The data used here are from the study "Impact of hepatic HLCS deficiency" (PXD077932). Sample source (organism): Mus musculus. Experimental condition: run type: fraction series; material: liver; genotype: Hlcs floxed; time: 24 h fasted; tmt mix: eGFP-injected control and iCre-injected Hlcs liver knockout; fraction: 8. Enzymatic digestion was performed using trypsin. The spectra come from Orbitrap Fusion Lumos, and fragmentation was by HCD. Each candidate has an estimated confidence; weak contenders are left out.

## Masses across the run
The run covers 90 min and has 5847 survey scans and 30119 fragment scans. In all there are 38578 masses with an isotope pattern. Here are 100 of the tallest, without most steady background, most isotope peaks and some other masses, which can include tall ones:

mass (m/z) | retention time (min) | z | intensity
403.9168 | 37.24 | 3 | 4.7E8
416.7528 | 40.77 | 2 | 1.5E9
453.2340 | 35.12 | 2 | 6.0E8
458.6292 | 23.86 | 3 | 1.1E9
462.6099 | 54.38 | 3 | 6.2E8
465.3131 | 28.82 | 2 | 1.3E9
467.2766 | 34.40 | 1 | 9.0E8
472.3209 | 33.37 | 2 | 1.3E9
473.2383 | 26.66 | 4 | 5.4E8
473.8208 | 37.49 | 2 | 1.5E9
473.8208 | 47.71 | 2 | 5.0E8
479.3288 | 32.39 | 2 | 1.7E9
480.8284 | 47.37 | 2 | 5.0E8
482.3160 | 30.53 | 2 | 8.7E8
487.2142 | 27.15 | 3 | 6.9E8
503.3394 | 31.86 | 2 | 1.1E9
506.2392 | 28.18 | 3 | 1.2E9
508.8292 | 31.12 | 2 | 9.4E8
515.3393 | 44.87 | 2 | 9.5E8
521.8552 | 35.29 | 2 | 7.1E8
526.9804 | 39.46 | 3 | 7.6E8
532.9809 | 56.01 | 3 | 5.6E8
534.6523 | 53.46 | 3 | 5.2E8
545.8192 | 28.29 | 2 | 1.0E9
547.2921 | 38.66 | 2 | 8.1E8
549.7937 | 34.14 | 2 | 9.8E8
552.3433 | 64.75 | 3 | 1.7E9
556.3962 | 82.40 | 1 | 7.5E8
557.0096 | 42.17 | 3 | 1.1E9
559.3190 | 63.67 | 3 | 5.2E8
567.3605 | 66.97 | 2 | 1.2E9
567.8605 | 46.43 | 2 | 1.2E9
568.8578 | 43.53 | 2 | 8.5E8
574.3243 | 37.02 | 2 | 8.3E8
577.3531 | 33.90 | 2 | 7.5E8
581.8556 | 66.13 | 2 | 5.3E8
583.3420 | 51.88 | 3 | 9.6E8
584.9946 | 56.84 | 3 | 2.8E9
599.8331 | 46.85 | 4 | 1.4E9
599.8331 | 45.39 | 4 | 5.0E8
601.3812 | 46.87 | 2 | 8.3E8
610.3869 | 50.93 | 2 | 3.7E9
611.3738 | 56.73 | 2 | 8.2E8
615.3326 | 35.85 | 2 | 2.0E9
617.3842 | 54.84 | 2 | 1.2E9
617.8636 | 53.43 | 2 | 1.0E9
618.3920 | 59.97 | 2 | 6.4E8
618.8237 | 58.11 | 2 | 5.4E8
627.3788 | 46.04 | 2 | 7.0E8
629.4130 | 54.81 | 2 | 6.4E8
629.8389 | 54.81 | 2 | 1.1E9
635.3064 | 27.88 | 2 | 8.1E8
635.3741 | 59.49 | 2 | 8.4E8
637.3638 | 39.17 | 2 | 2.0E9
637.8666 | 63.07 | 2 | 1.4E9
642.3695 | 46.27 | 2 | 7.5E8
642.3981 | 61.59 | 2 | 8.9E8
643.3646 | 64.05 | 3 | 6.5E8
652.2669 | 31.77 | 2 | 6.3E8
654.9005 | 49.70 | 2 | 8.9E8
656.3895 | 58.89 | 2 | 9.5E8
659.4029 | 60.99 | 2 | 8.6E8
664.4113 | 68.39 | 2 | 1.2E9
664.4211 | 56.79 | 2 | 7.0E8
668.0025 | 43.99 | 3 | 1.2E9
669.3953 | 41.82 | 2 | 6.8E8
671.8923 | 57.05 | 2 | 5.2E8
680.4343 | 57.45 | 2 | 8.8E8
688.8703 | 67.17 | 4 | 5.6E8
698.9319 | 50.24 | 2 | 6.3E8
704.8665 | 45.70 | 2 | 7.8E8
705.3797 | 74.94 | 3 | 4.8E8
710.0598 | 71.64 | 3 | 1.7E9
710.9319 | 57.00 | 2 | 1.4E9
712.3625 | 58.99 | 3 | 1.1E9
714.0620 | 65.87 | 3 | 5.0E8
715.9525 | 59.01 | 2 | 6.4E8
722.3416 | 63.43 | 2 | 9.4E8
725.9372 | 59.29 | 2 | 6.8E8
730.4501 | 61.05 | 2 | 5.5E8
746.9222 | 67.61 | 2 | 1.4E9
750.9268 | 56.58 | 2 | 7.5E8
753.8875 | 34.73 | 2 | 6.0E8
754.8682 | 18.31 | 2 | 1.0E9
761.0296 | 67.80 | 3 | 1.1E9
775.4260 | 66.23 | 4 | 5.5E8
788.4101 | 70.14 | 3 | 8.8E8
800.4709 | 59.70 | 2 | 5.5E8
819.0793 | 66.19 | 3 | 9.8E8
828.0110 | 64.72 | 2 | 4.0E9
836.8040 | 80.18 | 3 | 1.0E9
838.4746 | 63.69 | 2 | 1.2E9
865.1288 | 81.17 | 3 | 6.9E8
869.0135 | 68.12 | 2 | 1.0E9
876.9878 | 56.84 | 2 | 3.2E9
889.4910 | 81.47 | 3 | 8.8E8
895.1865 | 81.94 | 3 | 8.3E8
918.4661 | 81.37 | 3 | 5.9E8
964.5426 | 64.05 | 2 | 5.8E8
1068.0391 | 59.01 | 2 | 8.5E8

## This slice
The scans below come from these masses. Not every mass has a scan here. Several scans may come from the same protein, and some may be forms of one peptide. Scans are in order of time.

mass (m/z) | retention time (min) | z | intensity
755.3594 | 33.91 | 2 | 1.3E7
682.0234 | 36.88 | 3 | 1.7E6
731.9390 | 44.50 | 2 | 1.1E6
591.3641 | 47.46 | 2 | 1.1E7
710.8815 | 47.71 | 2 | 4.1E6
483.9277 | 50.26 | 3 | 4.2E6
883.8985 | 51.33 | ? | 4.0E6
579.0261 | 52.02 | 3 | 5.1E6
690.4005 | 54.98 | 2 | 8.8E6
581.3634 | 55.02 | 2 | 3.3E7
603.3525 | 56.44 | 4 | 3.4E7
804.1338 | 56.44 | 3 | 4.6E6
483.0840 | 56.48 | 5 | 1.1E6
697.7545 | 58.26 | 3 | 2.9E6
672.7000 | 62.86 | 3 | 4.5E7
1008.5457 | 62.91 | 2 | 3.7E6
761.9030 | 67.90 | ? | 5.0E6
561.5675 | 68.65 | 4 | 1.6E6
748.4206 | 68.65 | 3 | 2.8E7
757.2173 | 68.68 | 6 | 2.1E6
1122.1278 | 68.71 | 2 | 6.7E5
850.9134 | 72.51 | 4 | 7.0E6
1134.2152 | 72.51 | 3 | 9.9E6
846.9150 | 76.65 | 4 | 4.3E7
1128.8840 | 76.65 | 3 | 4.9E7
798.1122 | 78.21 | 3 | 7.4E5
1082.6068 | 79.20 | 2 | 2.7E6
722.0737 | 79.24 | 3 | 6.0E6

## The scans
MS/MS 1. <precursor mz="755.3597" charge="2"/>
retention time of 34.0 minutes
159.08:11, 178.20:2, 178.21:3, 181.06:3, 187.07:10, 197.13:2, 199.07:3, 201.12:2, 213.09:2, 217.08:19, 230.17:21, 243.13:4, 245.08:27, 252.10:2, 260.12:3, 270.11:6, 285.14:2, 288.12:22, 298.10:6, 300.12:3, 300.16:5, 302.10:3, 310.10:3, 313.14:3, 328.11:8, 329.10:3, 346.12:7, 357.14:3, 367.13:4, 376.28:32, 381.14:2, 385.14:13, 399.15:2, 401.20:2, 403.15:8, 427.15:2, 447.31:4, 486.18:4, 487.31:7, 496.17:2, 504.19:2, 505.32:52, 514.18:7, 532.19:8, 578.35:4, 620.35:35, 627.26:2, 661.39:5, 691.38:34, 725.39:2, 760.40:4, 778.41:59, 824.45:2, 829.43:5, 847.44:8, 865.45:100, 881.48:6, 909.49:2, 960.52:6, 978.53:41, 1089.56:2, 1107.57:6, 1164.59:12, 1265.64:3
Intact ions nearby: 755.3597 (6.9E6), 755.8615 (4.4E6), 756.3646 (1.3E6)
Fragment matches:
y1 +K(tmt) 376.28
y2 +E 505.32
y3 +D 620.35
y4 +A 691.38
y5 +S 778.41
y6 +S 865.45
y7 +L 978.53
y8 +E 1107.57
y9 +G 1164.59
y10 +T 1265.64
b2 +DE 245.08
b3 +T 346.12
b4 +G 403.15
b5 +E 532.19
y2-H2O 487.31
y5-H2O 760.40
y6-H2O 847.44
y7-H2O 960.52
y8-H2O 1089.56
b3-H2O 328.11
b4-H2O 385.14
b5-H2O 514.18
b6-H2O 627.26
a2 217.08
a5 504.19
internal TG 159.08
internal GE 187.07
internal LS 201.12
internal EL 243.13
internal ETG-H2O 270.11
internal ETG 288.12
internal GEL 300.16
internal TGEL 401.20
cleaved tag 230.17
Peptide call: DETGELSSADEK(tmt)
Match confidence: confident
Alternatives: none in contention
From: Regulator of nonsense transcripts 1 (Upf1, Q9EPU0)

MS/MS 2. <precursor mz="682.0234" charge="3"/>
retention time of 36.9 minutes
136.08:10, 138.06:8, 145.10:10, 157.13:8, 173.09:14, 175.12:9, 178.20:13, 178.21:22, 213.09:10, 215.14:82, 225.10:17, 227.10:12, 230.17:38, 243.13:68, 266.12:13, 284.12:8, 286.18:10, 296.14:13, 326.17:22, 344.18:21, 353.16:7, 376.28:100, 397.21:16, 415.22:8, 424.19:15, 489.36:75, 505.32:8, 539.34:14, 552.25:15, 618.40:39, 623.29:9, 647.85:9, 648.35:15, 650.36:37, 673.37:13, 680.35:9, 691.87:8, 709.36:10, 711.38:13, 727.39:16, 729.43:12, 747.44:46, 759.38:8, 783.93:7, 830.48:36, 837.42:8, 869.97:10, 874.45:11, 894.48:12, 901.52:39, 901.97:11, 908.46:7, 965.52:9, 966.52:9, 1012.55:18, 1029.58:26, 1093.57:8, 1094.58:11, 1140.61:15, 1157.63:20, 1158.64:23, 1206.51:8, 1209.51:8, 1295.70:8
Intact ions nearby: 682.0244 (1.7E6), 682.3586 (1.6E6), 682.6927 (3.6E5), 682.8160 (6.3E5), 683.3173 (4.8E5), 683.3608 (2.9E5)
Fragment matches:
y1 +K(tmt) 376.28
y2 +L 489.36
y3 +E 618.40
y4 +E 747.44
y5 +M(ox) 894.48
y6 +A 965.52
y7 +Q 1093.57
b2 +LE 243.13
b3 +T 344.18
b4 +A 415.22
y4-H2O 729.43
y5-CH4SO 830.48
y6-CH4SO 901.52
y7-CH4SO 1029.58
y8-CH4SO 1157.63
b3-H2O 326.17
b4-H2O 397.21
a2 215.14
internal TA-CO 145.10
internal TA 173.09
internal SH 225.10
internal HQ 266.12
internal TAI 286.18
internal ASH 296.14
internal SHQ 353.16
internal ASHQ 424.19
cleaved tag 230.17
y6 M+1 966.52
y8-CH4SO M+1 1158.64
Peptide call: LETAIASHQQAM(ox)EELK(tmt)
Match confidence: confident
Alternatives: none in contention
From: CAP-Gly domain-containing linker protein 1 (Clip1, Q922J3)

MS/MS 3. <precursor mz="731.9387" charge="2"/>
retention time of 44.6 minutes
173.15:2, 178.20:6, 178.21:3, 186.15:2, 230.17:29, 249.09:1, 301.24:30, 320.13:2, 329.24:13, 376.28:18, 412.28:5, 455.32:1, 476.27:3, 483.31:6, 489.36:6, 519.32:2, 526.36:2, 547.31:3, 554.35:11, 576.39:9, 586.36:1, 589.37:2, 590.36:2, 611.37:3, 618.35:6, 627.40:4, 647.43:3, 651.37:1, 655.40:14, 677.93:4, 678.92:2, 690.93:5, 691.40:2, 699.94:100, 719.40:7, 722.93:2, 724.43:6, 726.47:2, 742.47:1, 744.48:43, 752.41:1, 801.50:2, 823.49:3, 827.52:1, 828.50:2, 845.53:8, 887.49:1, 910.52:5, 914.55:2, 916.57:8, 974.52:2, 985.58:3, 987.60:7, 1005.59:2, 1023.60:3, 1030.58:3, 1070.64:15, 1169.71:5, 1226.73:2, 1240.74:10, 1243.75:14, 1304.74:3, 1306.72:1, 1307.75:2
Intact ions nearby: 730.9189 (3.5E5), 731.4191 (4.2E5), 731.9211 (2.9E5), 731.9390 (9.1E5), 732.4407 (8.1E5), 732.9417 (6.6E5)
Fragment matches:
y1 +K(tmt) 376.28
y2 +L 489.36
y3 +S 576.39
y4 +A 647.43
y5 +P 744.48
y6 +T 845.53
y7 +A 916.57
y8 +A 987.60
b1 +(tmt)-V 329.24
b2 +M(ox) 476.27
b3 +A 547.31
b4 +A 618.35
b5 +T 719.40
b7 +PA 887.49
b8 +S 974.52
y5-H2O 726.47
y6-H2O 827.52
y6-NH3 828.50
y9-CH4SO 1070.64
b2-CH4SO 412.28
b3-CH4SO 483.31
b4-CH4SO 554.35
b5-CH4SO 655.40
b7-CH4SO 823.49
b8-CH4SO 910.52
b9-CH4SO 1023.60
a1 301.24
a3 519.32
a5 691.40
p-CH4SO++ 699.94
p-H2O++ 722.93
cleaved tag 230.17
Peptide call: (tmt)-VM(ox)AATPASLK(tmt)
Match confidence: confident
Alternatives: none in contention
From: CAP-Gly domain-containing linker protein 1 (Clip1, Q922J3)

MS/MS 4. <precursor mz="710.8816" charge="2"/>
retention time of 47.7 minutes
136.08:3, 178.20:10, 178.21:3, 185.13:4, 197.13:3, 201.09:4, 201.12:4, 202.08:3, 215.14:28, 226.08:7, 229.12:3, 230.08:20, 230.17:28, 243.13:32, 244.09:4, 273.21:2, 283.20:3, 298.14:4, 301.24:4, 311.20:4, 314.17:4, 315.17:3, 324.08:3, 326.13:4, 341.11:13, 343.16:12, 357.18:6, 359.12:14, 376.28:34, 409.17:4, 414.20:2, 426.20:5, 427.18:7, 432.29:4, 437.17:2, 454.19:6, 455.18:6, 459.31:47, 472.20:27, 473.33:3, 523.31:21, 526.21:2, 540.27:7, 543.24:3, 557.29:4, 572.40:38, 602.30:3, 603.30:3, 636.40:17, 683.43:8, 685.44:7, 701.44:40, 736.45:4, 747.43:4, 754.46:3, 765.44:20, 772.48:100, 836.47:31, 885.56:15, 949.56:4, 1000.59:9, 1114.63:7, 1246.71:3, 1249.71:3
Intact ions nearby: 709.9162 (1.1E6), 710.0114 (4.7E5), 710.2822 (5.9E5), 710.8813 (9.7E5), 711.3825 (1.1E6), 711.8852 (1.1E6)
Fragment matches:
y1 +K(tmt) 376.28
y2 +M(ox) 523.31
y3 +I 636.40
y4 +E 765.44
y5 +A 836.47
y6 +I 949.56
b2 +LE 243.13
b3 +N 357.18
b4 +D 472.20
y2-CH4SO 459.31
y3-CH4SO 572.40
y4-CH4SO 701.44
y4-H2O 747.43
y5-CH4SO 772.48
y6-CH4SO 885.56
y7-CH4SO 1000.59
y8-CH4SO 1114.63
b4-H2O 454.19
b4-NH3 455.18
a2 215.14
internal IAE 314.17
internal END-H2O 341.11
internal NDI 343.16
internal END 359.12
internal NDIA 414.20
cleaved tag 230.17
Peptide call: LENDIAEIM(ox)K(tmt)
Match confidence: confident
Alternatives: none in contention
From: CAP-Gly domain-containing linker protein 1 (Clip1, Q922J3)

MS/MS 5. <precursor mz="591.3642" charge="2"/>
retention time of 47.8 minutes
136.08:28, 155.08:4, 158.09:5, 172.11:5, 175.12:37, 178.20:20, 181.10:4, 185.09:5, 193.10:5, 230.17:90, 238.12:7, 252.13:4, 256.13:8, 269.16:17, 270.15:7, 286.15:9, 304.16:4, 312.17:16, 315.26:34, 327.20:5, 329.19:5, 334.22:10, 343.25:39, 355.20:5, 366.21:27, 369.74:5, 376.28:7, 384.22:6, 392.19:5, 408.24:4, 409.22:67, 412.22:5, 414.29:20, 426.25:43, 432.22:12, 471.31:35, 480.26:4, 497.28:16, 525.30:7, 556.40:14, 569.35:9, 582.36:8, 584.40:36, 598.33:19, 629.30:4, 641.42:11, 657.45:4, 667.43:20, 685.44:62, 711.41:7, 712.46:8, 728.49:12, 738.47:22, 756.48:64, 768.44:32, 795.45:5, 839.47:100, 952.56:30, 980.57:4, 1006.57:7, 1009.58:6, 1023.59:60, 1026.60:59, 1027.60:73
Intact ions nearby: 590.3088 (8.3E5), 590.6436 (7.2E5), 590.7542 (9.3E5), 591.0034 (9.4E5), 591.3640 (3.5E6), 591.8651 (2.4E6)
Fragment matches:
y1 +R 175.12
y3 +PG 329.19
y4 +P 426.25
y5 +A 497.28
y6 +T 598.33
y7 +I 711.41
y8 +G 768.44
y9 +A 839.47
b1 +(tmt)-I 343.25
b2 +A 414.29
b3 +G 471.31
b4 +I 584.40
b5 +T 685.44
b6 +A 756.48
y1-NH3 158.09
y3-NH3 312.17
y4-H2O 408.24
y4-NH3 409.22
y5-NH3 480.26
b5-H2O 667.43
b6-H2O 738.47
a1 315.26
a4 556.40
a5 657.45
a6 728.49
p-H2O++ 582.36
internal PG 155.08
internal PPG 252.13
internal TAP 270.15
cleaved tag 230.17
Peptide call: (tmt)-IAGITAPPGR
Match confidence: confident
Alternatives: none in contention
From: Succinate--CoA ligase [ADP/GDP-forming] subunit alpha, mitochondrial (Suclg1, Q9WUM5)

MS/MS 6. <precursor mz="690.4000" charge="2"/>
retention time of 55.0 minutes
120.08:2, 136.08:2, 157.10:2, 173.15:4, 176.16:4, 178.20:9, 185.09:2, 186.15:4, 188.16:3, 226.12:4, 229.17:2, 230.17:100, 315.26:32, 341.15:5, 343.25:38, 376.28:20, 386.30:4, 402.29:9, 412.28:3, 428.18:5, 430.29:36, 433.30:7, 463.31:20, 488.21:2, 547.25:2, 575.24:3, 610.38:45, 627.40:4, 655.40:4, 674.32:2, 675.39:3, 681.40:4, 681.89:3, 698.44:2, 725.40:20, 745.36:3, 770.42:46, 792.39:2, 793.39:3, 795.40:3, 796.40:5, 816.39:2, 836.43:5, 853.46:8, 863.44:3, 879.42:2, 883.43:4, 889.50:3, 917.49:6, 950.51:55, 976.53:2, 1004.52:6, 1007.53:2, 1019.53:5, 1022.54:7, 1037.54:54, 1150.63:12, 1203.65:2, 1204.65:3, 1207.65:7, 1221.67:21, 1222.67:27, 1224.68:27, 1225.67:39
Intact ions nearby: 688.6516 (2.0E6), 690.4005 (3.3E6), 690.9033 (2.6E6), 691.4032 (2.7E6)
Fragment matches:
y1 +K(tmt) 376.28
y2 +S 463.31
y3 +F 610.38
y4 +D 725.40
y5 +Q 853.46
y6 +P 950.51
y7 +S 1037.54
b1 +(tmt)-I 343.25
b2 +S 430.29
b4 +PQ 655.40
b5 +D 770.42
b6 +F 917.49
b7 +S 1004.52
y5-NH3 836.43
y7-H2O 1019.53
b2-H2O 412.28
a1 315.26
a2 402.29
a4 627.40
a6 889.50
a7 976.53
p-H2O++ 681.40
p-NH3++ 681.89
internal SP-CO 157.10
internal SP 185.09
internal PQ 226.12
internal PQD 341.15
internal SPQD 428.18
internal PQDF 488.21
internal PQDFS 575.24
Imm-F 120.08
cleaved tag 230.17
Peptide call: (tmt)-ISPQDFSK(tmt)
Match confidence: confident
Alternatives: none in contention
From: Alcohol dehydrogenase class-3 (Adh5, P28474)

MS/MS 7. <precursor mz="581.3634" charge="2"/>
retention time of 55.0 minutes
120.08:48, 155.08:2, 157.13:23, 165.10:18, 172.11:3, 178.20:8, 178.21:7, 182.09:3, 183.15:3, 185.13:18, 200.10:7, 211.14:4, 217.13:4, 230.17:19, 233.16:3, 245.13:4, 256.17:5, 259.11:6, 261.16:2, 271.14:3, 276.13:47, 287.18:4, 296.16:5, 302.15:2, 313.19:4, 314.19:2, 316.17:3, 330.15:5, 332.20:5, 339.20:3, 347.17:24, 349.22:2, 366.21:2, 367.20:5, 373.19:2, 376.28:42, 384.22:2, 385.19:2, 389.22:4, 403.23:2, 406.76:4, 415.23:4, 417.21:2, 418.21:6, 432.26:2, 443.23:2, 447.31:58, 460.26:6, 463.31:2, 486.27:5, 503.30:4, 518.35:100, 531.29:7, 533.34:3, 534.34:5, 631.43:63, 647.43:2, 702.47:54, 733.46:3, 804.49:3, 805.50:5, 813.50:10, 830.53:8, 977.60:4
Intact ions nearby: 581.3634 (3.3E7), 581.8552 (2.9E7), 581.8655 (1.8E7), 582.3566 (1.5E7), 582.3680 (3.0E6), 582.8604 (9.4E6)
Fragment matches:
y1 +K(tmt) 376.28
y2 +A 447.31
y3 +A 518.35
y4 +I 631.43
y5 +A 702.47
y6 +Q 830.53
y7 +F 977.60
b2 +AI 185.13
b3 +F 332.20
b4 +Q 460.26
b5 +A 531.29
y6-NH3 813.50
b3-H2O 314.19
b4-NH3 443.23
a2 157.13
a4 432.26
a5 503.30
internal QA-CO 172.11
internal QA 200.10
internal IF-CO 233.16
internal AIA 256.17
internal IF 261.16
internal FQ 276.13
internal QAI 313.19
internal FQA 347.17
internal QAIA 384.22
internal IFQ 389.22
Imm-F 120.08
cleaved tag 230.17
Peptide call: AIFQAIAAK(tmt)
Match confidence: confident
Alternatives: none in contention
From: 6-phosphogluconate dehydrogenase, decarboxylating (Pgd, Q9DCD0)

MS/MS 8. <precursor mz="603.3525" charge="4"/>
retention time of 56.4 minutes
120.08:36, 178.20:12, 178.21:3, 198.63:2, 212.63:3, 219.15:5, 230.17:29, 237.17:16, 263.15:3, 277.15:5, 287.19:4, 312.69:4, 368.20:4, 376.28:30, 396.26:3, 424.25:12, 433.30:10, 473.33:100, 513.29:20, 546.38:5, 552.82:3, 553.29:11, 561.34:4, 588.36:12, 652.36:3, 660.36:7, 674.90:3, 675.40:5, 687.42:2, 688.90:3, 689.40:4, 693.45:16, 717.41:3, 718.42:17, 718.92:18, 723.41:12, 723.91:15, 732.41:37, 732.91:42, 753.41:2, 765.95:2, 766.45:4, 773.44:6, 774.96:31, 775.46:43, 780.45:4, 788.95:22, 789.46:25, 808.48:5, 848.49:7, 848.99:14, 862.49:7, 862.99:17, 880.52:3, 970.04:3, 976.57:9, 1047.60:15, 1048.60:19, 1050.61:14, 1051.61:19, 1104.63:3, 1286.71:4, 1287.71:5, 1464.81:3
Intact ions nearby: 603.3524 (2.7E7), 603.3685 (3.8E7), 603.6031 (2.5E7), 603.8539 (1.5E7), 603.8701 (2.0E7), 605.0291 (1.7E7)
Fragment matches:
y1 +K(tmt) 376.28
y2 +P 473.33
y2++ 237.17
y3 +D 588.36
y4 +V 687.42
b1 +(tmt)-G 287.19
b2 +H 424.25
b2++ 212.63
b3 +E 553.29
b3++ 277.15
b4 +V 652.36
b5 +T 753.41
b8++ +VLR 561.34
b11++ +PSA 688.90
b12++ +S 732.41
b13++ +I 788.95
b14++ +F 862.49
b5-H2O++ 368.20
b8-NH3 1104.63
b8-NH3++ 552.82
a2 396.26
Imm-F 120.08
cleaved tag 230.17
b11++ M+1 689.40
b12++ M+1 732.91
b13++ M+1 789.46
Peptide call: (tmt)-GHEVTVLRPSASIFVDPK(tmt)
Match confidence: confident
Alternatives: none in contention
From: UDP-glucuronosyltransferase (Ugt2b35, Q8BJL9)
Likely co-fragmented peptide: (tmt)-APDFLGK(tmt) (2+), giving y2 433.30, b3 513.29, y3 546.38, b4 660.36, y4 693.45, b5 773.44, y5 808.48

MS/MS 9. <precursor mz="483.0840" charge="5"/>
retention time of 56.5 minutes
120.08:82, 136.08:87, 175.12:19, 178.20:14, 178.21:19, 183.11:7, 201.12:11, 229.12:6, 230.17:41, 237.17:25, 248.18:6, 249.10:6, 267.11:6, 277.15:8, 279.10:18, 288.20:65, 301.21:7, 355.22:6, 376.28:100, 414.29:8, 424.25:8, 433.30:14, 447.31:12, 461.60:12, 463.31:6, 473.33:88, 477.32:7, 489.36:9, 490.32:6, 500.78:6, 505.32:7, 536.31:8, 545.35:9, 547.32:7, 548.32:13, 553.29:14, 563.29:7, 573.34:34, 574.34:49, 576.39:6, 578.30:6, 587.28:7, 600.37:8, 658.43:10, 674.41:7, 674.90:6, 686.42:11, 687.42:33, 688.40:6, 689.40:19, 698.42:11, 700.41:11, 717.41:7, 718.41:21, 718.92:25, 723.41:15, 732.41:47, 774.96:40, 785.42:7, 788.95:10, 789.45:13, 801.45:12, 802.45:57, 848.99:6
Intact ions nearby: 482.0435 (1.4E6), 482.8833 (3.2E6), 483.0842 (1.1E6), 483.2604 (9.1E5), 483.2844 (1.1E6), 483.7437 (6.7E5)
Fragment matches:
y1 +K(tmt) 376.28
y2 +P 473.33
y2++ 237.17
y4 +VD 687.42
b2 +(tmt)-GH 424.25
b3 +E 553.29
b3++ 277.15
b12++ 732.41
b13++ +I 788.95
Imm-F 120.08
cleaved tag 230.17
b13++ M+1 789.45
Peptide call: (tmt)-GHEVTVLRPSASIFVDPK(tmt) isolated at M+1
Match confidence: fairly confident
Alternatives: none in contention
From: UDP-glucuronosyltransferase (Ugt2b35, Q8BJL9)

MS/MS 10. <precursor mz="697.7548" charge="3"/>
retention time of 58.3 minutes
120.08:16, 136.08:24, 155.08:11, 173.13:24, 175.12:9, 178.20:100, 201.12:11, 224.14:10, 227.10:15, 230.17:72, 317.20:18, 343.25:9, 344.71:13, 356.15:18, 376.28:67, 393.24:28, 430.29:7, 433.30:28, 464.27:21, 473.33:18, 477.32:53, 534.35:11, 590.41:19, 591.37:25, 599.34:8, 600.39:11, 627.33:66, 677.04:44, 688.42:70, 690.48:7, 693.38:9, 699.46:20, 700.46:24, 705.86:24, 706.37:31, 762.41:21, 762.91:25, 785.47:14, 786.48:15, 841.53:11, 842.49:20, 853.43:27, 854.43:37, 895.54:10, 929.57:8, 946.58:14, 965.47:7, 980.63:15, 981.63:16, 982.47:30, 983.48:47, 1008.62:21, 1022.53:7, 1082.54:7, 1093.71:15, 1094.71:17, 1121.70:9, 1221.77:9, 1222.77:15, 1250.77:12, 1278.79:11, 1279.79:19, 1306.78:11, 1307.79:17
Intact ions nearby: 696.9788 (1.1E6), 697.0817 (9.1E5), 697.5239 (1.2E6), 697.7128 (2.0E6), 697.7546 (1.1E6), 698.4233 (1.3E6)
Fragment matches:
y1 +K(tmt) 376.28
y2 +G 433.30
y3 +T 534.35
y4 +G 591.37
y5 +P 688.42
y5++ 344.71
y6 +P 785.47
y6++ 393.24
y7 +G 842.49
b2 +TV 201.12
b8 895.54
b9 +L 1008.62
b10 +I 1121.70
b12 +QG 1306.78
a2 173.13
a9 980.63
a10 1093.71
a12 1278.79
cleaved tag 230.17
a9 M+1 981.63
a10 M+1 1094.71
b12 M+1 1307.79
Peptide call: TVLQRPLSLIQGPPGTGK(tmt)
Match confidence: confident
Alternatives: none in contention
From: Regulator of nonsense transcripts 1 (Upf1, Q9EPU0)

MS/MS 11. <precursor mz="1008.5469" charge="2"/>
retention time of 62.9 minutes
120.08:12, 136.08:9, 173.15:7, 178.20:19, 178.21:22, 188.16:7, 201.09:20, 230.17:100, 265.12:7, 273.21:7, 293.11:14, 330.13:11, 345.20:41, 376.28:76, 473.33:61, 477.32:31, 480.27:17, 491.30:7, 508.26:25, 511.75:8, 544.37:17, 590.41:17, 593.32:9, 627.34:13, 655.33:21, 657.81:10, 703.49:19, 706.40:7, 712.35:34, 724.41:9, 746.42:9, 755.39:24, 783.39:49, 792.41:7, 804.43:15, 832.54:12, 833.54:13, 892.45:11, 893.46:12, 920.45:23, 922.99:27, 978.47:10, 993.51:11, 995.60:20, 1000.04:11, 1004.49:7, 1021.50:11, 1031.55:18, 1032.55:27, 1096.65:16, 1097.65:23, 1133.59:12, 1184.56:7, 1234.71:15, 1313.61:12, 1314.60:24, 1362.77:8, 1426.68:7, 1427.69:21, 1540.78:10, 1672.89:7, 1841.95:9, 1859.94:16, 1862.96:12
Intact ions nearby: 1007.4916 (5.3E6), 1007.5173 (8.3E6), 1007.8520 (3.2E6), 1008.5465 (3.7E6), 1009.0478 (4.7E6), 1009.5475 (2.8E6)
Fragment matches:
y1 +K(tmt) 376.28
y2 +T 477.32
y3 +L 590.41
y4 +L 703.49
y5 +E 832.54
y6 +Y 995.60
y7 +T 1096.65
b1 +(tmt)-D 345.20
b2 +Y 508.26
b3 +F 655.33
b4 +G 712.35
b5 +A 783.39
b6 +H 920.45
b7 +T 1021.50
b8 +Y 1184.56
b9 +E 1313.61
b10 +L 1426.68
a2 480.27
a3 627.34
a5 755.39
a6 892.45
p-NH3++ 1000.04
internal TY 265.12
internal YE 293.11
Imm-F 120.08
Imm-Y 136.08
cleaved tag 230.17
a6 M+1 893.46
Peptide call: (tmt)-DYFGAHTYELLTK(tmt)
Match confidence: confident
Alternatives: none in contention
From: 6-phosphogluconate dehydrogenase, decarboxylating (Pgd, Q9DCD0)

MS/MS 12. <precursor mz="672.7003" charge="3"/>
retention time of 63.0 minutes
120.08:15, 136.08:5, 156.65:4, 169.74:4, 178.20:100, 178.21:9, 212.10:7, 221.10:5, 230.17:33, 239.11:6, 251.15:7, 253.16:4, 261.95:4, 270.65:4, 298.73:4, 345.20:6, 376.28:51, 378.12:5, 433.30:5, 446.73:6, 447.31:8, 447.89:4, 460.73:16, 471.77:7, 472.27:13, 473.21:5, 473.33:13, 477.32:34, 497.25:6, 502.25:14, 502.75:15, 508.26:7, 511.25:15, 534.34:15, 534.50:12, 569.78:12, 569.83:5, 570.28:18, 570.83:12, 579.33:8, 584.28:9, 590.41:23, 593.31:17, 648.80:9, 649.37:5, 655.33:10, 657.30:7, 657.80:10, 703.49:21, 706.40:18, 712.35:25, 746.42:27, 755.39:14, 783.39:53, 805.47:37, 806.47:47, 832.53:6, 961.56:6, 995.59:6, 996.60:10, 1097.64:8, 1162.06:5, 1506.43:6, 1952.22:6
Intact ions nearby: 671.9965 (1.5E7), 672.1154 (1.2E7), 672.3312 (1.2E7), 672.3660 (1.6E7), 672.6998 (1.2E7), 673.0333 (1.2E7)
Same neutral mass as scan 11, at another charge and at about the same time. Shared peaks include that scan's b4, b5, y1, y2, y3, y4, y5 and y6.
Fragment matches:
y1 +K(tmt) 376.28
y2 +T 477.32
y3 +L 590.41
y4 +L 703.49
y5 +E 832.53
y6 +Y 995.59
b1 +(tmt)-D 345.20
b2 +Y 508.26
b3 +F 655.33
b4 +G 712.35
b5 +A 783.39
b6++ +H 460.73
b7++ +T 511.25
b9++ +YE 657.30
b7-H2O++ 502.25
a5 755.39
internal AHTY 473.21
Imm-F 120.08
Imm-Y 136.08
cleaved tag 230.17
b7-H2O++ M+1 502.75
b9++ M+1 657.80
Peptide call: (tmt)-DYFGAHTYELLTK(tmt)
Match confidence: confident
Alternatives: none in contention
From: 6-phosphogluconate dehydrogenase, decarboxylating (Pgd, Q9DCD0)

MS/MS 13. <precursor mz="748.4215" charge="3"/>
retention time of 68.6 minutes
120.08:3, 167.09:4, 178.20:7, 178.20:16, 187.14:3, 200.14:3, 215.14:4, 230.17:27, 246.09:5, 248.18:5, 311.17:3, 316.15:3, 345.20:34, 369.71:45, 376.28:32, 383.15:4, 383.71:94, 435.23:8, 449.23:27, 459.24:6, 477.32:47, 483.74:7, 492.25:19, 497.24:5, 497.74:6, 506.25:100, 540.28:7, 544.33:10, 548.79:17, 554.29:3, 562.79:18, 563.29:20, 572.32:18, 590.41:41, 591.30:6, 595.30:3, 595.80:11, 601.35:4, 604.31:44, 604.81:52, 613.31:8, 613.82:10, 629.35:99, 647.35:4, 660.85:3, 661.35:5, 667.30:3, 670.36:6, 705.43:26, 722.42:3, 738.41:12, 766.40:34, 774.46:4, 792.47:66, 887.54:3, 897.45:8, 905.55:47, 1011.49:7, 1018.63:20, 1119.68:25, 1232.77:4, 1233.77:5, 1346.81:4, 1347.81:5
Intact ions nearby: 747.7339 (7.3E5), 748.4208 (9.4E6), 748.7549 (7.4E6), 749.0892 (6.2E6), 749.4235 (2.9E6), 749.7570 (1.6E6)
Fragment matches:
y1 +K(tmt) 376.28
y2 +T 477.32
y3 +I 590.41
y4 +D 705.43
y5 +S 792.47
y6 +L 905.55
y7 +L 1018.63
y8 +T 1119.68
y9 +I 1232.77
y10 +N 1346.81
b1 +(tmt)-N(deam) 345.20
b3 +GG 459.24
b4 +L 572.32
b5 +G 629.35
b6 +H 766.40
b6++ 383.71
b7 +M 897.45
b7++ 449.23
b8 +N 1011.49
b8++ 506.25
b9++ +I 562.79
b10++ +T 613.31
y5-H2O 774.46
y6-H2O 887.54
b8-H2O++ 497.24
b10-H2O++ 604.31
b11-H2O++ 660.85
a4 544.33
a5 601.35
a6 738.41
internal IT-CO 187.14
internal IT 215.14
internal MN 246.09
internal LSD 316.15
internal HMN 383.15
cleaved tag 230.17
b8-H2O++ M+1 497.74
b9++ M+1 563.29
b10-H2O++ M+1 604.81
b10++ M+1 613.82
b11-H2O++ M+1 661.35
y9 M+1 1233.77
y10 M+1 1347.81
Peptide call: (tmt)-N(deam)GGLGHMNITLLSDITK(tmt)
Match confidence: confident
Alternatives: none in contention
From: Thioredoxin-dependent peroxide reductase, mitochondrial (Prdx3, P20108)

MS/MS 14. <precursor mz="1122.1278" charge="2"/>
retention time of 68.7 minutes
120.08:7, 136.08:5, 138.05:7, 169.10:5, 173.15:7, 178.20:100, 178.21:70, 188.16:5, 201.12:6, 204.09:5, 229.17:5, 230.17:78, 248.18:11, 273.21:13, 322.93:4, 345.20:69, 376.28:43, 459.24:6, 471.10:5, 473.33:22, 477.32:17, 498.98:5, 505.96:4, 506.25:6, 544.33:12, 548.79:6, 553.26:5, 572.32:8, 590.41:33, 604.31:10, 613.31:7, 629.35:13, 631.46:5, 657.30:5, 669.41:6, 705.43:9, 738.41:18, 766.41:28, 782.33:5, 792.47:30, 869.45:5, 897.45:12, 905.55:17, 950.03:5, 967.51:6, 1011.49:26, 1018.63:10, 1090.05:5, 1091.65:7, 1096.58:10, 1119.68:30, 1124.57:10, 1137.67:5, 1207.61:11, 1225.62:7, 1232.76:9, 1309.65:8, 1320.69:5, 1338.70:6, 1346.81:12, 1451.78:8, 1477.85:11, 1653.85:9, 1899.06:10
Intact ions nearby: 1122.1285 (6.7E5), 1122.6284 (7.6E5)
Same neutral mass as scan 13, in a different charge state and at about the same time. Recurring here: scan 13's y3, y4, y5, y6, y7, y8, y9 and y10.
Fragment matches:
y1 +K(tmt) 376.28
y2 +T 477.32
y3 +I 590.41
y4 +D 705.43
y5 +S 792.47
y6 +L 905.55
y7 +L 1018.63
y8 +T 1119.68
y9 +I 1232.76
y10 +N 1346.81
y11 +M 1477.85
y16 1899.06
y16++ 950.03
b1 +(tmt)-N(deam) 345.20
b3 +GG 459.24
b4 +L 572.32
b5 +G 629.35
b6 +H 766.41
b7 +M 897.45
b8 +N 1011.49
b8++ 506.25
b9 +I 1124.57
b10 +T 1225.62
b10++ 613.31
b11 +L 1338.70
b12 +L 1451.78
b14 +SD 1653.85
b10-H2O 1207.61
b10-H2O++ 604.31
b11-H2O 1320.69
a4 544.33
a6 738.41
a7 869.45
a9 1096.58
internal LS 201.12
cleaved tag 230.17
Peptide call: (tmt)-N(deam)GGLGHMNITLLSDITK(tmt)
Match confidence: confident
Alternatives: none in contention
From: Thioredoxin-dependent peroxide reductase, mitochondrial (Prdx3, P20108)

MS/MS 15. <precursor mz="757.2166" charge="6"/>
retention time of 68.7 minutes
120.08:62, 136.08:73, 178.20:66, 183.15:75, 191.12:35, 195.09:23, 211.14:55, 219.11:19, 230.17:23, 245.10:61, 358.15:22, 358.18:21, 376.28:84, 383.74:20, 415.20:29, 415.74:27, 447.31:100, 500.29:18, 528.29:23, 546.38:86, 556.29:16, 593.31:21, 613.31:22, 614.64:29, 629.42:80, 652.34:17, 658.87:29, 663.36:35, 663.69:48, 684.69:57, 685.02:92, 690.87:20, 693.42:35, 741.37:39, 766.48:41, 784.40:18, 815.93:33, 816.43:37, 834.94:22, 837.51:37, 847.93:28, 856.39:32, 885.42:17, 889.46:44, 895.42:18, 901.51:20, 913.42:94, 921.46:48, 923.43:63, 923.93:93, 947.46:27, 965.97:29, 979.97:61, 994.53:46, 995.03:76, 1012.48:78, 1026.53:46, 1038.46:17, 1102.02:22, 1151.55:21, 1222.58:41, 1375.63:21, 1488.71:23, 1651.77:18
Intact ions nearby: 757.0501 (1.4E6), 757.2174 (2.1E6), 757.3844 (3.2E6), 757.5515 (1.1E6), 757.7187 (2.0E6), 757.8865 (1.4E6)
Fragment matches:
y1 +K(tmt) 376.28
y2 +A 447.31
y3 +V 546.38
y4 +M(ox) 693.42
y5++ +H 415.74
y6 +A 901.51
y10++ 690.87
b2 +AF 219.11
b5 +VTH 556.29
b6 +G 613.31
b8 +GA 741.37
y4-CH4SO 629.42
y5-CH4SO 766.48
y5-CH4SO++ 383.74
y6-CH4SO 837.51
y10-CH4SO++ 658.87
a2 191.12
a5 528.29
Imm-F 120.08
Imm-Y 136.08
cleaved tag 230.17
Peptide call: AFVTHGGANGLYEAIHHGIPMIGIPLFSEQHDNIAHM(ox)VAK(tmt)
Match confidence: fairly confident
Alternatives: none in contention
From: UDP-glucuronosyltransferase (Ugt2b35, Q8BJL9)

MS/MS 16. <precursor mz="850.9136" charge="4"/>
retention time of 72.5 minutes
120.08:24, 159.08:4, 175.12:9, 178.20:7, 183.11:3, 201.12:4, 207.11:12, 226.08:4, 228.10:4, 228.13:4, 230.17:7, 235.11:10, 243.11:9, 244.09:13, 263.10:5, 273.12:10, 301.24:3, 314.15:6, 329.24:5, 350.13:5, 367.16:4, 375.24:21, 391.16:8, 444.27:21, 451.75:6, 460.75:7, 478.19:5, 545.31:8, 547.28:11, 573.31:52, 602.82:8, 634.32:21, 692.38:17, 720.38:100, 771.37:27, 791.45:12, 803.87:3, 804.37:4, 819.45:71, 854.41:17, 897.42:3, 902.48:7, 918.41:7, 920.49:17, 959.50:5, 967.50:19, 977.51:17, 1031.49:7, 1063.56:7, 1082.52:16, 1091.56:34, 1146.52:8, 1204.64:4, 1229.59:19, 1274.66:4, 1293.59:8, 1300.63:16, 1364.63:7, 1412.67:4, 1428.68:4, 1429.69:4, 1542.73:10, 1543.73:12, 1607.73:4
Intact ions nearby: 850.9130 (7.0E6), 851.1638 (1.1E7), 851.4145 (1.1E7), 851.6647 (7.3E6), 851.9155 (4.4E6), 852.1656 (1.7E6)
Fragment matches:
y1 +R 175.12
y3 +SI 375.24
y5 +GD 547.28
y6 +S 634.32
y7 +H 771.37
y8 +M(ox) 918.41
y9 +L 1031.49
y10 +D 1146.52
y11 +F 1293.59
y12 +A 1364.63
y14++ +NQ 803.87
b1 +(tmt)-V 329.24
b2 +D 444.27
b3 +E 573.31
b4 +F 720.38
b5 +V 819.45
b6 +T 920.49
b7 +G 977.51
b8 +N 1091.56
b9 +L 1204.64
y8-CH4SO 854.41
y9-CH4SO 967.50
y10-CH4SO 1082.52
y11-CH4SO 1229.59
y12-CH4SO 1300.63
y13-CH4SO 1428.68
y14-CH4SO 1542.73
b6-H2O 902.48
b7-H2O 959.50
b10-NH3 1274.66
a1 301.24
a3 545.31
a4 692.38
a5 791.45
a8 1063.56
internal TG 159.08
internal VT-H2O 183.11
internal VT 201.12
internal SF-CO 207.11
internal NL 228.13
internal SF 235.11
internal NQ 243.11
internal DQ 244.09
internal FD 263.10
internal TGN 273.12
internal NQA 314.15
internal SFD 350.13
internal FDQ 391.16
internal SFDQ 478.19
Imm-F 120.08
cleaved tag 230.17
y14++ M+1 804.37
y13-CH4SO M+1 1429.69
y14-CH4SO M+1 1543.73
Peptide call: (tmt)-VDEFVTGNLSFDQINQAFDLM(ox)HSGDSIR
Match confidence: confident
Alternatives: none in contention
From: Alcohol dehydrogenase class-3 (Adh5, P28474)

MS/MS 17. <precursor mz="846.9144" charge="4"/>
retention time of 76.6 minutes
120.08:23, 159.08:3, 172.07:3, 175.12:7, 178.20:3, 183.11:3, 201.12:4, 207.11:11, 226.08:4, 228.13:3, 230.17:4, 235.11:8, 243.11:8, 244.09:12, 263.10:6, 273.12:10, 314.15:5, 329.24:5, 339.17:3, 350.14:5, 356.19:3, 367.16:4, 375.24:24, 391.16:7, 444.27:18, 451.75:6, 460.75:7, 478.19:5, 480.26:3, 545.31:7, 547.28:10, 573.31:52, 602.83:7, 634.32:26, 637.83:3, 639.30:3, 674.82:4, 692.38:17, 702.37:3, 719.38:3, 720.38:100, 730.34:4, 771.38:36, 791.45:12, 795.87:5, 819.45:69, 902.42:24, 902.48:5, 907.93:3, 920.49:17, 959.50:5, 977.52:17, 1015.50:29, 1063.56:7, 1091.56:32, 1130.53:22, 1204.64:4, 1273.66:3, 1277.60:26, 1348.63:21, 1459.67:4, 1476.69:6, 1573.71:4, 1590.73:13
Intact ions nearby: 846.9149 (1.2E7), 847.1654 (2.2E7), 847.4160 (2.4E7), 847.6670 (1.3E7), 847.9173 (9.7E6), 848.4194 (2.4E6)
Compared with scan 16, this peptide measures about 16.00 Da lighter. Shared peaks include that scan's b7, b8, b9, y1, y3, y5, y6 and y7. Shifted by that mass: that scan's y8 to 902.42, y9 to 1015.50, y10 to 1130.53, y11 to 1277.60, y12 to 1348.63.
Fragment matches:
y1 +R 175.12
y3 +SI 375.24
y5 +GD 547.28
y6 +S 634.32
y7 +H 771.38
y8 +M 902.42
y9 +L 1015.50
y10 +D 1130.53
y11 +F 1277.60
y11++ 639.30
y12 +A 1348.63
y12++ 674.82
y13 +Q 1476.69
y14 +N 1590.73
y14++ 795.87
b1 +(tmt)-V 329.24
b2 +D 444.27
b3 +E 573.31
b4 +F 720.38
b5 +V 819.45
b6 +T 920.49
b7 +G 977.52
b8 +N 1091.56
b9 +L 1204.64
y13-NH3 1459.67
y13-NH3++ 730.34
y14-NH3 1573.71
y16-NH3++ 907.93
b4-H2O 702.37
b6-H2O 902.48
b7-H2O 959.50
b10-H2O 1273.66
a3 545.31
a4 692.38
a5 791.45
a8 1063.56
internal TG 159.08
internal GN 172.07
internal VT-H2O 183.11
internal VT 201.12
internal SF-CO 207.11
internal NL 228.13
internal SF 235.11
internal NQ 243.11
internal DQ 244.09
internal FD 263.10
internal TGN 273.12
internal NQA 314.15
internal SFD 350.14
internal QIN 356.19
internal FDQ 391.16
internal SFDQ 478.19
Imm-F 120.08
cleaved tag 230.17
Peptide call: (tmt)-VDEFVTGNLSFDQINQAFDLMHSGDSIR
Match confidence: confident
Alternatives: none in contention
From: Alcohol dehydrogenase class-3 (Adh5, P28474)

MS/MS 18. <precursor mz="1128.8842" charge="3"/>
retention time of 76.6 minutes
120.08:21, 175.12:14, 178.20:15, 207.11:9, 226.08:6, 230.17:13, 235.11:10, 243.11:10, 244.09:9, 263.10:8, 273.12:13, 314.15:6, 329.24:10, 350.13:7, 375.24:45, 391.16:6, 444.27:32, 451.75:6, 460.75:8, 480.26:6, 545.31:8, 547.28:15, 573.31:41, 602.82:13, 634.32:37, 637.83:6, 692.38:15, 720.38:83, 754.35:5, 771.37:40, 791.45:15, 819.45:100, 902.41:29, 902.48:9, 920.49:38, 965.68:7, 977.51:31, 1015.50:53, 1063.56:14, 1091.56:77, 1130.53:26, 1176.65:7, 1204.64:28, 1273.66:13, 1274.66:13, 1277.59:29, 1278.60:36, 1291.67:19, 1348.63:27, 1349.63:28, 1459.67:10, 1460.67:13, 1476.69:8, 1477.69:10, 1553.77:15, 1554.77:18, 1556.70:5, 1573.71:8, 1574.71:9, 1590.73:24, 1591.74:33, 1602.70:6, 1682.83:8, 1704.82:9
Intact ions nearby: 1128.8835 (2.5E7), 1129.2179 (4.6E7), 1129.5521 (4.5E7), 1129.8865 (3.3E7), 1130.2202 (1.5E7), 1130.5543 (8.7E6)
Same neutral mass as scan 17, in a different charge state and at about the same time. Recurring here: that scan's y7, y8, y9, y10, y11, y12, y13 and y14.
Fragment matches:
y1 +R 175.12
y3 +SI 375.24
y5 +GD 547.28
y6 +S 634.32
y7 +H 771.37
y8 +M 902.41
y9 +L 1015.50
y10 +D 1130.53
y11 +F 1277.59
y12 +A 1348.63
y13 +Q 1476.69
y14 +N 1590.73
b1 +(tmt)-V 329.24
b2 +D 444.27
b3 +E 573.31
b4 +F 720.38
b5 +V 819.45
b6 +T 920.49
b7 +G 977.51
b8 +N 1091.56
b9 +L 1204.64
b10 +S 1291.67
b12 +FD 1553.77
y7-NH3 754.35
y13-NH3 1459.67
y14-NH3 1573.71
b6-H2O 902.48
b10-H2O 1273.66
a3 545.31
a4 692.38
a5 791.45
a8 1063.56
a9 1176.65
internal SF-CO 207.11
internal SF 235.11
internal NQ 243.11
internal DQ 244.09
internal FD 263.10
internal TGN 273.12
internal NQA 314.15
internal SFD 350.13
internal FDQ 391.16
Imm-F 120.08
cleaved tag 230.17
b10-H2O M+1 1274.66
y11 M+1 1278.60
y12 M+1 1349.63
y13-NH3 M+1 1460.67
y13 M+1 1477.69
b12 M+1 1554.77
y14-NH3 M+1 1574.71
y14 M+1 1591.74
Peptide call: (tmt)-VDEFVTGNLSFDQINQAFDLMHSGDSIR
Match confidence: confident
Alternatives: none in contention
From: Alcohol dehydrogenase class-3 (Adh5, P28474)

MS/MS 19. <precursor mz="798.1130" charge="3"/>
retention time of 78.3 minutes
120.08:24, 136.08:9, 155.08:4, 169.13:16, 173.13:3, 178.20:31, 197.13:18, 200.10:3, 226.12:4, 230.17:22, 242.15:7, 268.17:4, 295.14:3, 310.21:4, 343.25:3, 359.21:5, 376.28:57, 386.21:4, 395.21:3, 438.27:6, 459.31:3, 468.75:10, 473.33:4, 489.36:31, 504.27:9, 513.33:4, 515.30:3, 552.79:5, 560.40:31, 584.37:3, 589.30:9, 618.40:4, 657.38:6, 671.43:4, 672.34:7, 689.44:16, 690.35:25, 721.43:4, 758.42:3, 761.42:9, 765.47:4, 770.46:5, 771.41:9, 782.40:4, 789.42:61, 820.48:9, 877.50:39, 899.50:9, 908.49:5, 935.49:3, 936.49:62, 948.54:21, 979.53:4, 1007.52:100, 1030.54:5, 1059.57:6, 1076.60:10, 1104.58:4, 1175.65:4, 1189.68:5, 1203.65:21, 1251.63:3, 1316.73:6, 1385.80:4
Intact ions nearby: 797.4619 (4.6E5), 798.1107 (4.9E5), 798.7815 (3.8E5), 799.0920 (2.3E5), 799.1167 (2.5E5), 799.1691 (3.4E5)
Fragment matches:
y1 +K(tmt) 376.28
y2 +L 489.36
y3 +A 560.40
y4 +E 689.44
y5 +M 820.48
y6 +G 877.50
y7 +A 948.54
y8 +Q 1076.60
y9 +I 1189.68
y11 +PV 1385.80
b1 +(tmt)-E 359.21
b3 +TE 589.30
b4 +T 690.35
b5 +V 789.42
b6 +F 936.49
b7 +A 1007.52
b8 +P 1104.58
b9 +V 1203.65
b10 +I 1316.73
y4-H2O 671.43
y8-NH3 1059.57
b4-H2O 672.34
b5-H2O 771.41
a5 761.42
a6 908.49
a7 979.53
a9 1175.65
internal PV-CO 169.13
internal PV 197.13
internal QA 200.10
internal IQ 242.15
internal APV 268.17
internal PVI 310.21
internal PVIQ 438.27
Imm-F 120.08
cleaved tag 230.17
Peptide call: (tmt)-ETETVFAPVIQAGMEALK(tmt)
Match confidence: confident
Alternatives: none in contention
From: SEC24 homolog C, COPII coat complex component (Sec24c, G3X972)

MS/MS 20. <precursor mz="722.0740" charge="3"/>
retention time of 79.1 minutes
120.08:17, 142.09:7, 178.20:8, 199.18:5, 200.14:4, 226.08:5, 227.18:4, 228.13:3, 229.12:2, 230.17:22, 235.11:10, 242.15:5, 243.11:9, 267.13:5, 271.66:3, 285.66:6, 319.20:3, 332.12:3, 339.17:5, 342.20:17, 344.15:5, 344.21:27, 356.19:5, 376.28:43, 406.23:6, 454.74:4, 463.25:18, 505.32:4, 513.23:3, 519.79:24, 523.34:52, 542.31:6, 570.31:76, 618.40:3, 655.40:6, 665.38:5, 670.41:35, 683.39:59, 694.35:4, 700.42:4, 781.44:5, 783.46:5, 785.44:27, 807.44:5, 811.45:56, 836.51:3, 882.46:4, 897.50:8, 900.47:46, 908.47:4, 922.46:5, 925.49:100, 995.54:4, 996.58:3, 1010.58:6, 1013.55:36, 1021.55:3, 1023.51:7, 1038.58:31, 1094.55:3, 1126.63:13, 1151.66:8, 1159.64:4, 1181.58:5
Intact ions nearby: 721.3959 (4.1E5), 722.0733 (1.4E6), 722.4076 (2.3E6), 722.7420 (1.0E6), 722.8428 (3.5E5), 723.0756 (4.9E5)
Fragment matches:
y1 +K(tmt) 376.28
y2 +F 523.34
y3 +F 670.41
y4 +D 785.44
y5 +D 900.47
y6 +L 1013.55
y7 +L 1126.63
b1 +(tmt)-N 344.21
b3 +PE 570.31
b4 +L 683.39
b5 +Q 811.45
b6 +N 925.49
b7 +L 1038.58
b8 +L 1151.66
y5-H2O 882.46
y6-H2O 995.54
b4-H2O 665.38
b6-NH3 908.47
b7-NH3 1021.55
a3 542.31
a4 655.40
a5 783.46
a6 897.50
a7 1010.58
internal LL-CO 199.18
internal NL-CO 200.14
internal LL 227.18
internal NL 228.13
internal LD 229.12
internal LQ 242.15
internal QN 243.11
internal LLD 342.20
internal LDD 344.15
internal LQN 356.19
Imm-F 120.08
cleaved tag 230.17
Peptide call: (tmt)-NPELQNLLLDDFFK(tmt)
Match confidence: confident
Alternatives: none in contention
From: 6-phosphogluconate dehydrogenase, decarboxylating (Pgd, Q9DCD0)

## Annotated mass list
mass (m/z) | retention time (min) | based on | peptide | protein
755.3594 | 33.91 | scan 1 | DETGELSSADEK(tmt) | Upf1
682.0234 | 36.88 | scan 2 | LETAIASHQQAM(ox)EELK(tmt) | Clip1
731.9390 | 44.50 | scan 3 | (tmt)-VM(ox)AATPASLK(tmt) | Clip1
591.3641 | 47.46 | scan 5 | (tmt)-IAGITAPPGR | Suclg1
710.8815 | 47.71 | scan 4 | LENDIAEIM(ox)K(tmt) | Clip1
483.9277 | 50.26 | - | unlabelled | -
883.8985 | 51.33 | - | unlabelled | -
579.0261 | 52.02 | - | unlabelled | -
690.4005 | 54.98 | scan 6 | (tmt)-ISPQDFSK(tmt) | Adh5
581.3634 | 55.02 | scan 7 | AIFQAIAAK(tmt) | Pgd
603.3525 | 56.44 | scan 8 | (tmt)-GHEVTVLRPSASIFVDPK(tmt) | Ugt2b35
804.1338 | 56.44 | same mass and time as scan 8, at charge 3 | (tmt)-GHEVTVLRPSASIFVDPK(tmt) | Ugt2b35
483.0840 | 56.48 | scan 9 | (tmt)-GHEVTVLRPSASIFVDPK(tmt) isolated at M+1 | Ugt2b35
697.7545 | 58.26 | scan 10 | TVLQRPLSLIQGPPGTGK(tmt) | Upf1
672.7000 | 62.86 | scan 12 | (tmt)-DYFGAHTYELLTK(tmt) | Pgd
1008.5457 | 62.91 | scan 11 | (tmt)-DYFGAHTYELLTK(tmt) | Pgd
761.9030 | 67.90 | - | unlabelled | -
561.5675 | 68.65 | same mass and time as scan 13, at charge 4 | (tmt)-N(deam)GGLGHMNITLLSDITK(tmt) | Prdx3
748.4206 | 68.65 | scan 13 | (tmt)-N(deam)GGLGHMNITLLSDITK(tmt) | Prdx3
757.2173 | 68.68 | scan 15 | AFVTHGGANGLYEAIHHGIPMIGIPLFSEQHDNIAHM(ox)VAK(tmt) | Ugt2b35
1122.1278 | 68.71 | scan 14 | (tmt)-N(deam)GGLGHMNITLLSDITK(tmt) | Prdx3
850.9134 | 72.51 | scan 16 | (tmt)-VDEFVTGNLSFDQINQAFDLM(ox)HSGDSIR | Adh5
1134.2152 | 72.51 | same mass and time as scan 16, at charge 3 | (tmt)-VDEFVTGNLSFDQINQAFDLM(ox)HSGDSIR | Adh5
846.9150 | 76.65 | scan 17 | (tmt)-VDEFVTGNLSFDQINQAFDLMHSGDSIR | Adh5
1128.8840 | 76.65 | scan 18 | (tmt)-VDEFVTGNLSFDQINQAFDLMHSGDSIR | Adh5
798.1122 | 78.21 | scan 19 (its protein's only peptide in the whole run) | (tmt)-ETETVFAPVIQAGMEALK(tmt) | Sec24c (rests on one peptide)
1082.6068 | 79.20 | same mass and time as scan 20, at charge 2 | (tmt)-NPELQNLLLDDFFK(tmt) | Pgd
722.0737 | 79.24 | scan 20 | (tmt)-NPELQNLLLDDFFK(tmt) | Pgd

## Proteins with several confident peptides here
- Scans 1 and 10: 2 peptides of Regulator of nonsense transcripts 1 (Upf1, Q9EPU0). These scans cover residues 487-504 and 588-599 of its 1124 residues.
- Scans 2, 3 and 4: 3 peptides of CAP-Gly domain-containing linker protein 1 (Clip1, Q922J3). These scans cover residues 298-307, 580-595 and 879-888 of its 1391 residues.
- Scans 6, 16, 17 and 18: 2 peptides of Alcohol dehydrogenase class-3 (Adh5, P28474). These scans cover residues 241-248 and 342-369 of its 374 residues.
- Scans 7, 11, 12 and 20: 3 peptides of 6-phosphogluconate dehydrogenase, decarboxylating (Pgd, Q9DCD0). These scans cover residues 155-163, 383-396 and 448-460 of its 483 residues.
- Scans 8, 9 and 15: 2 peptides of UDP-glucuronosyltransferase (Ugt2b35, Q8BJL9). These scans cover residues 50-67 and 370-409 of its 529 residues.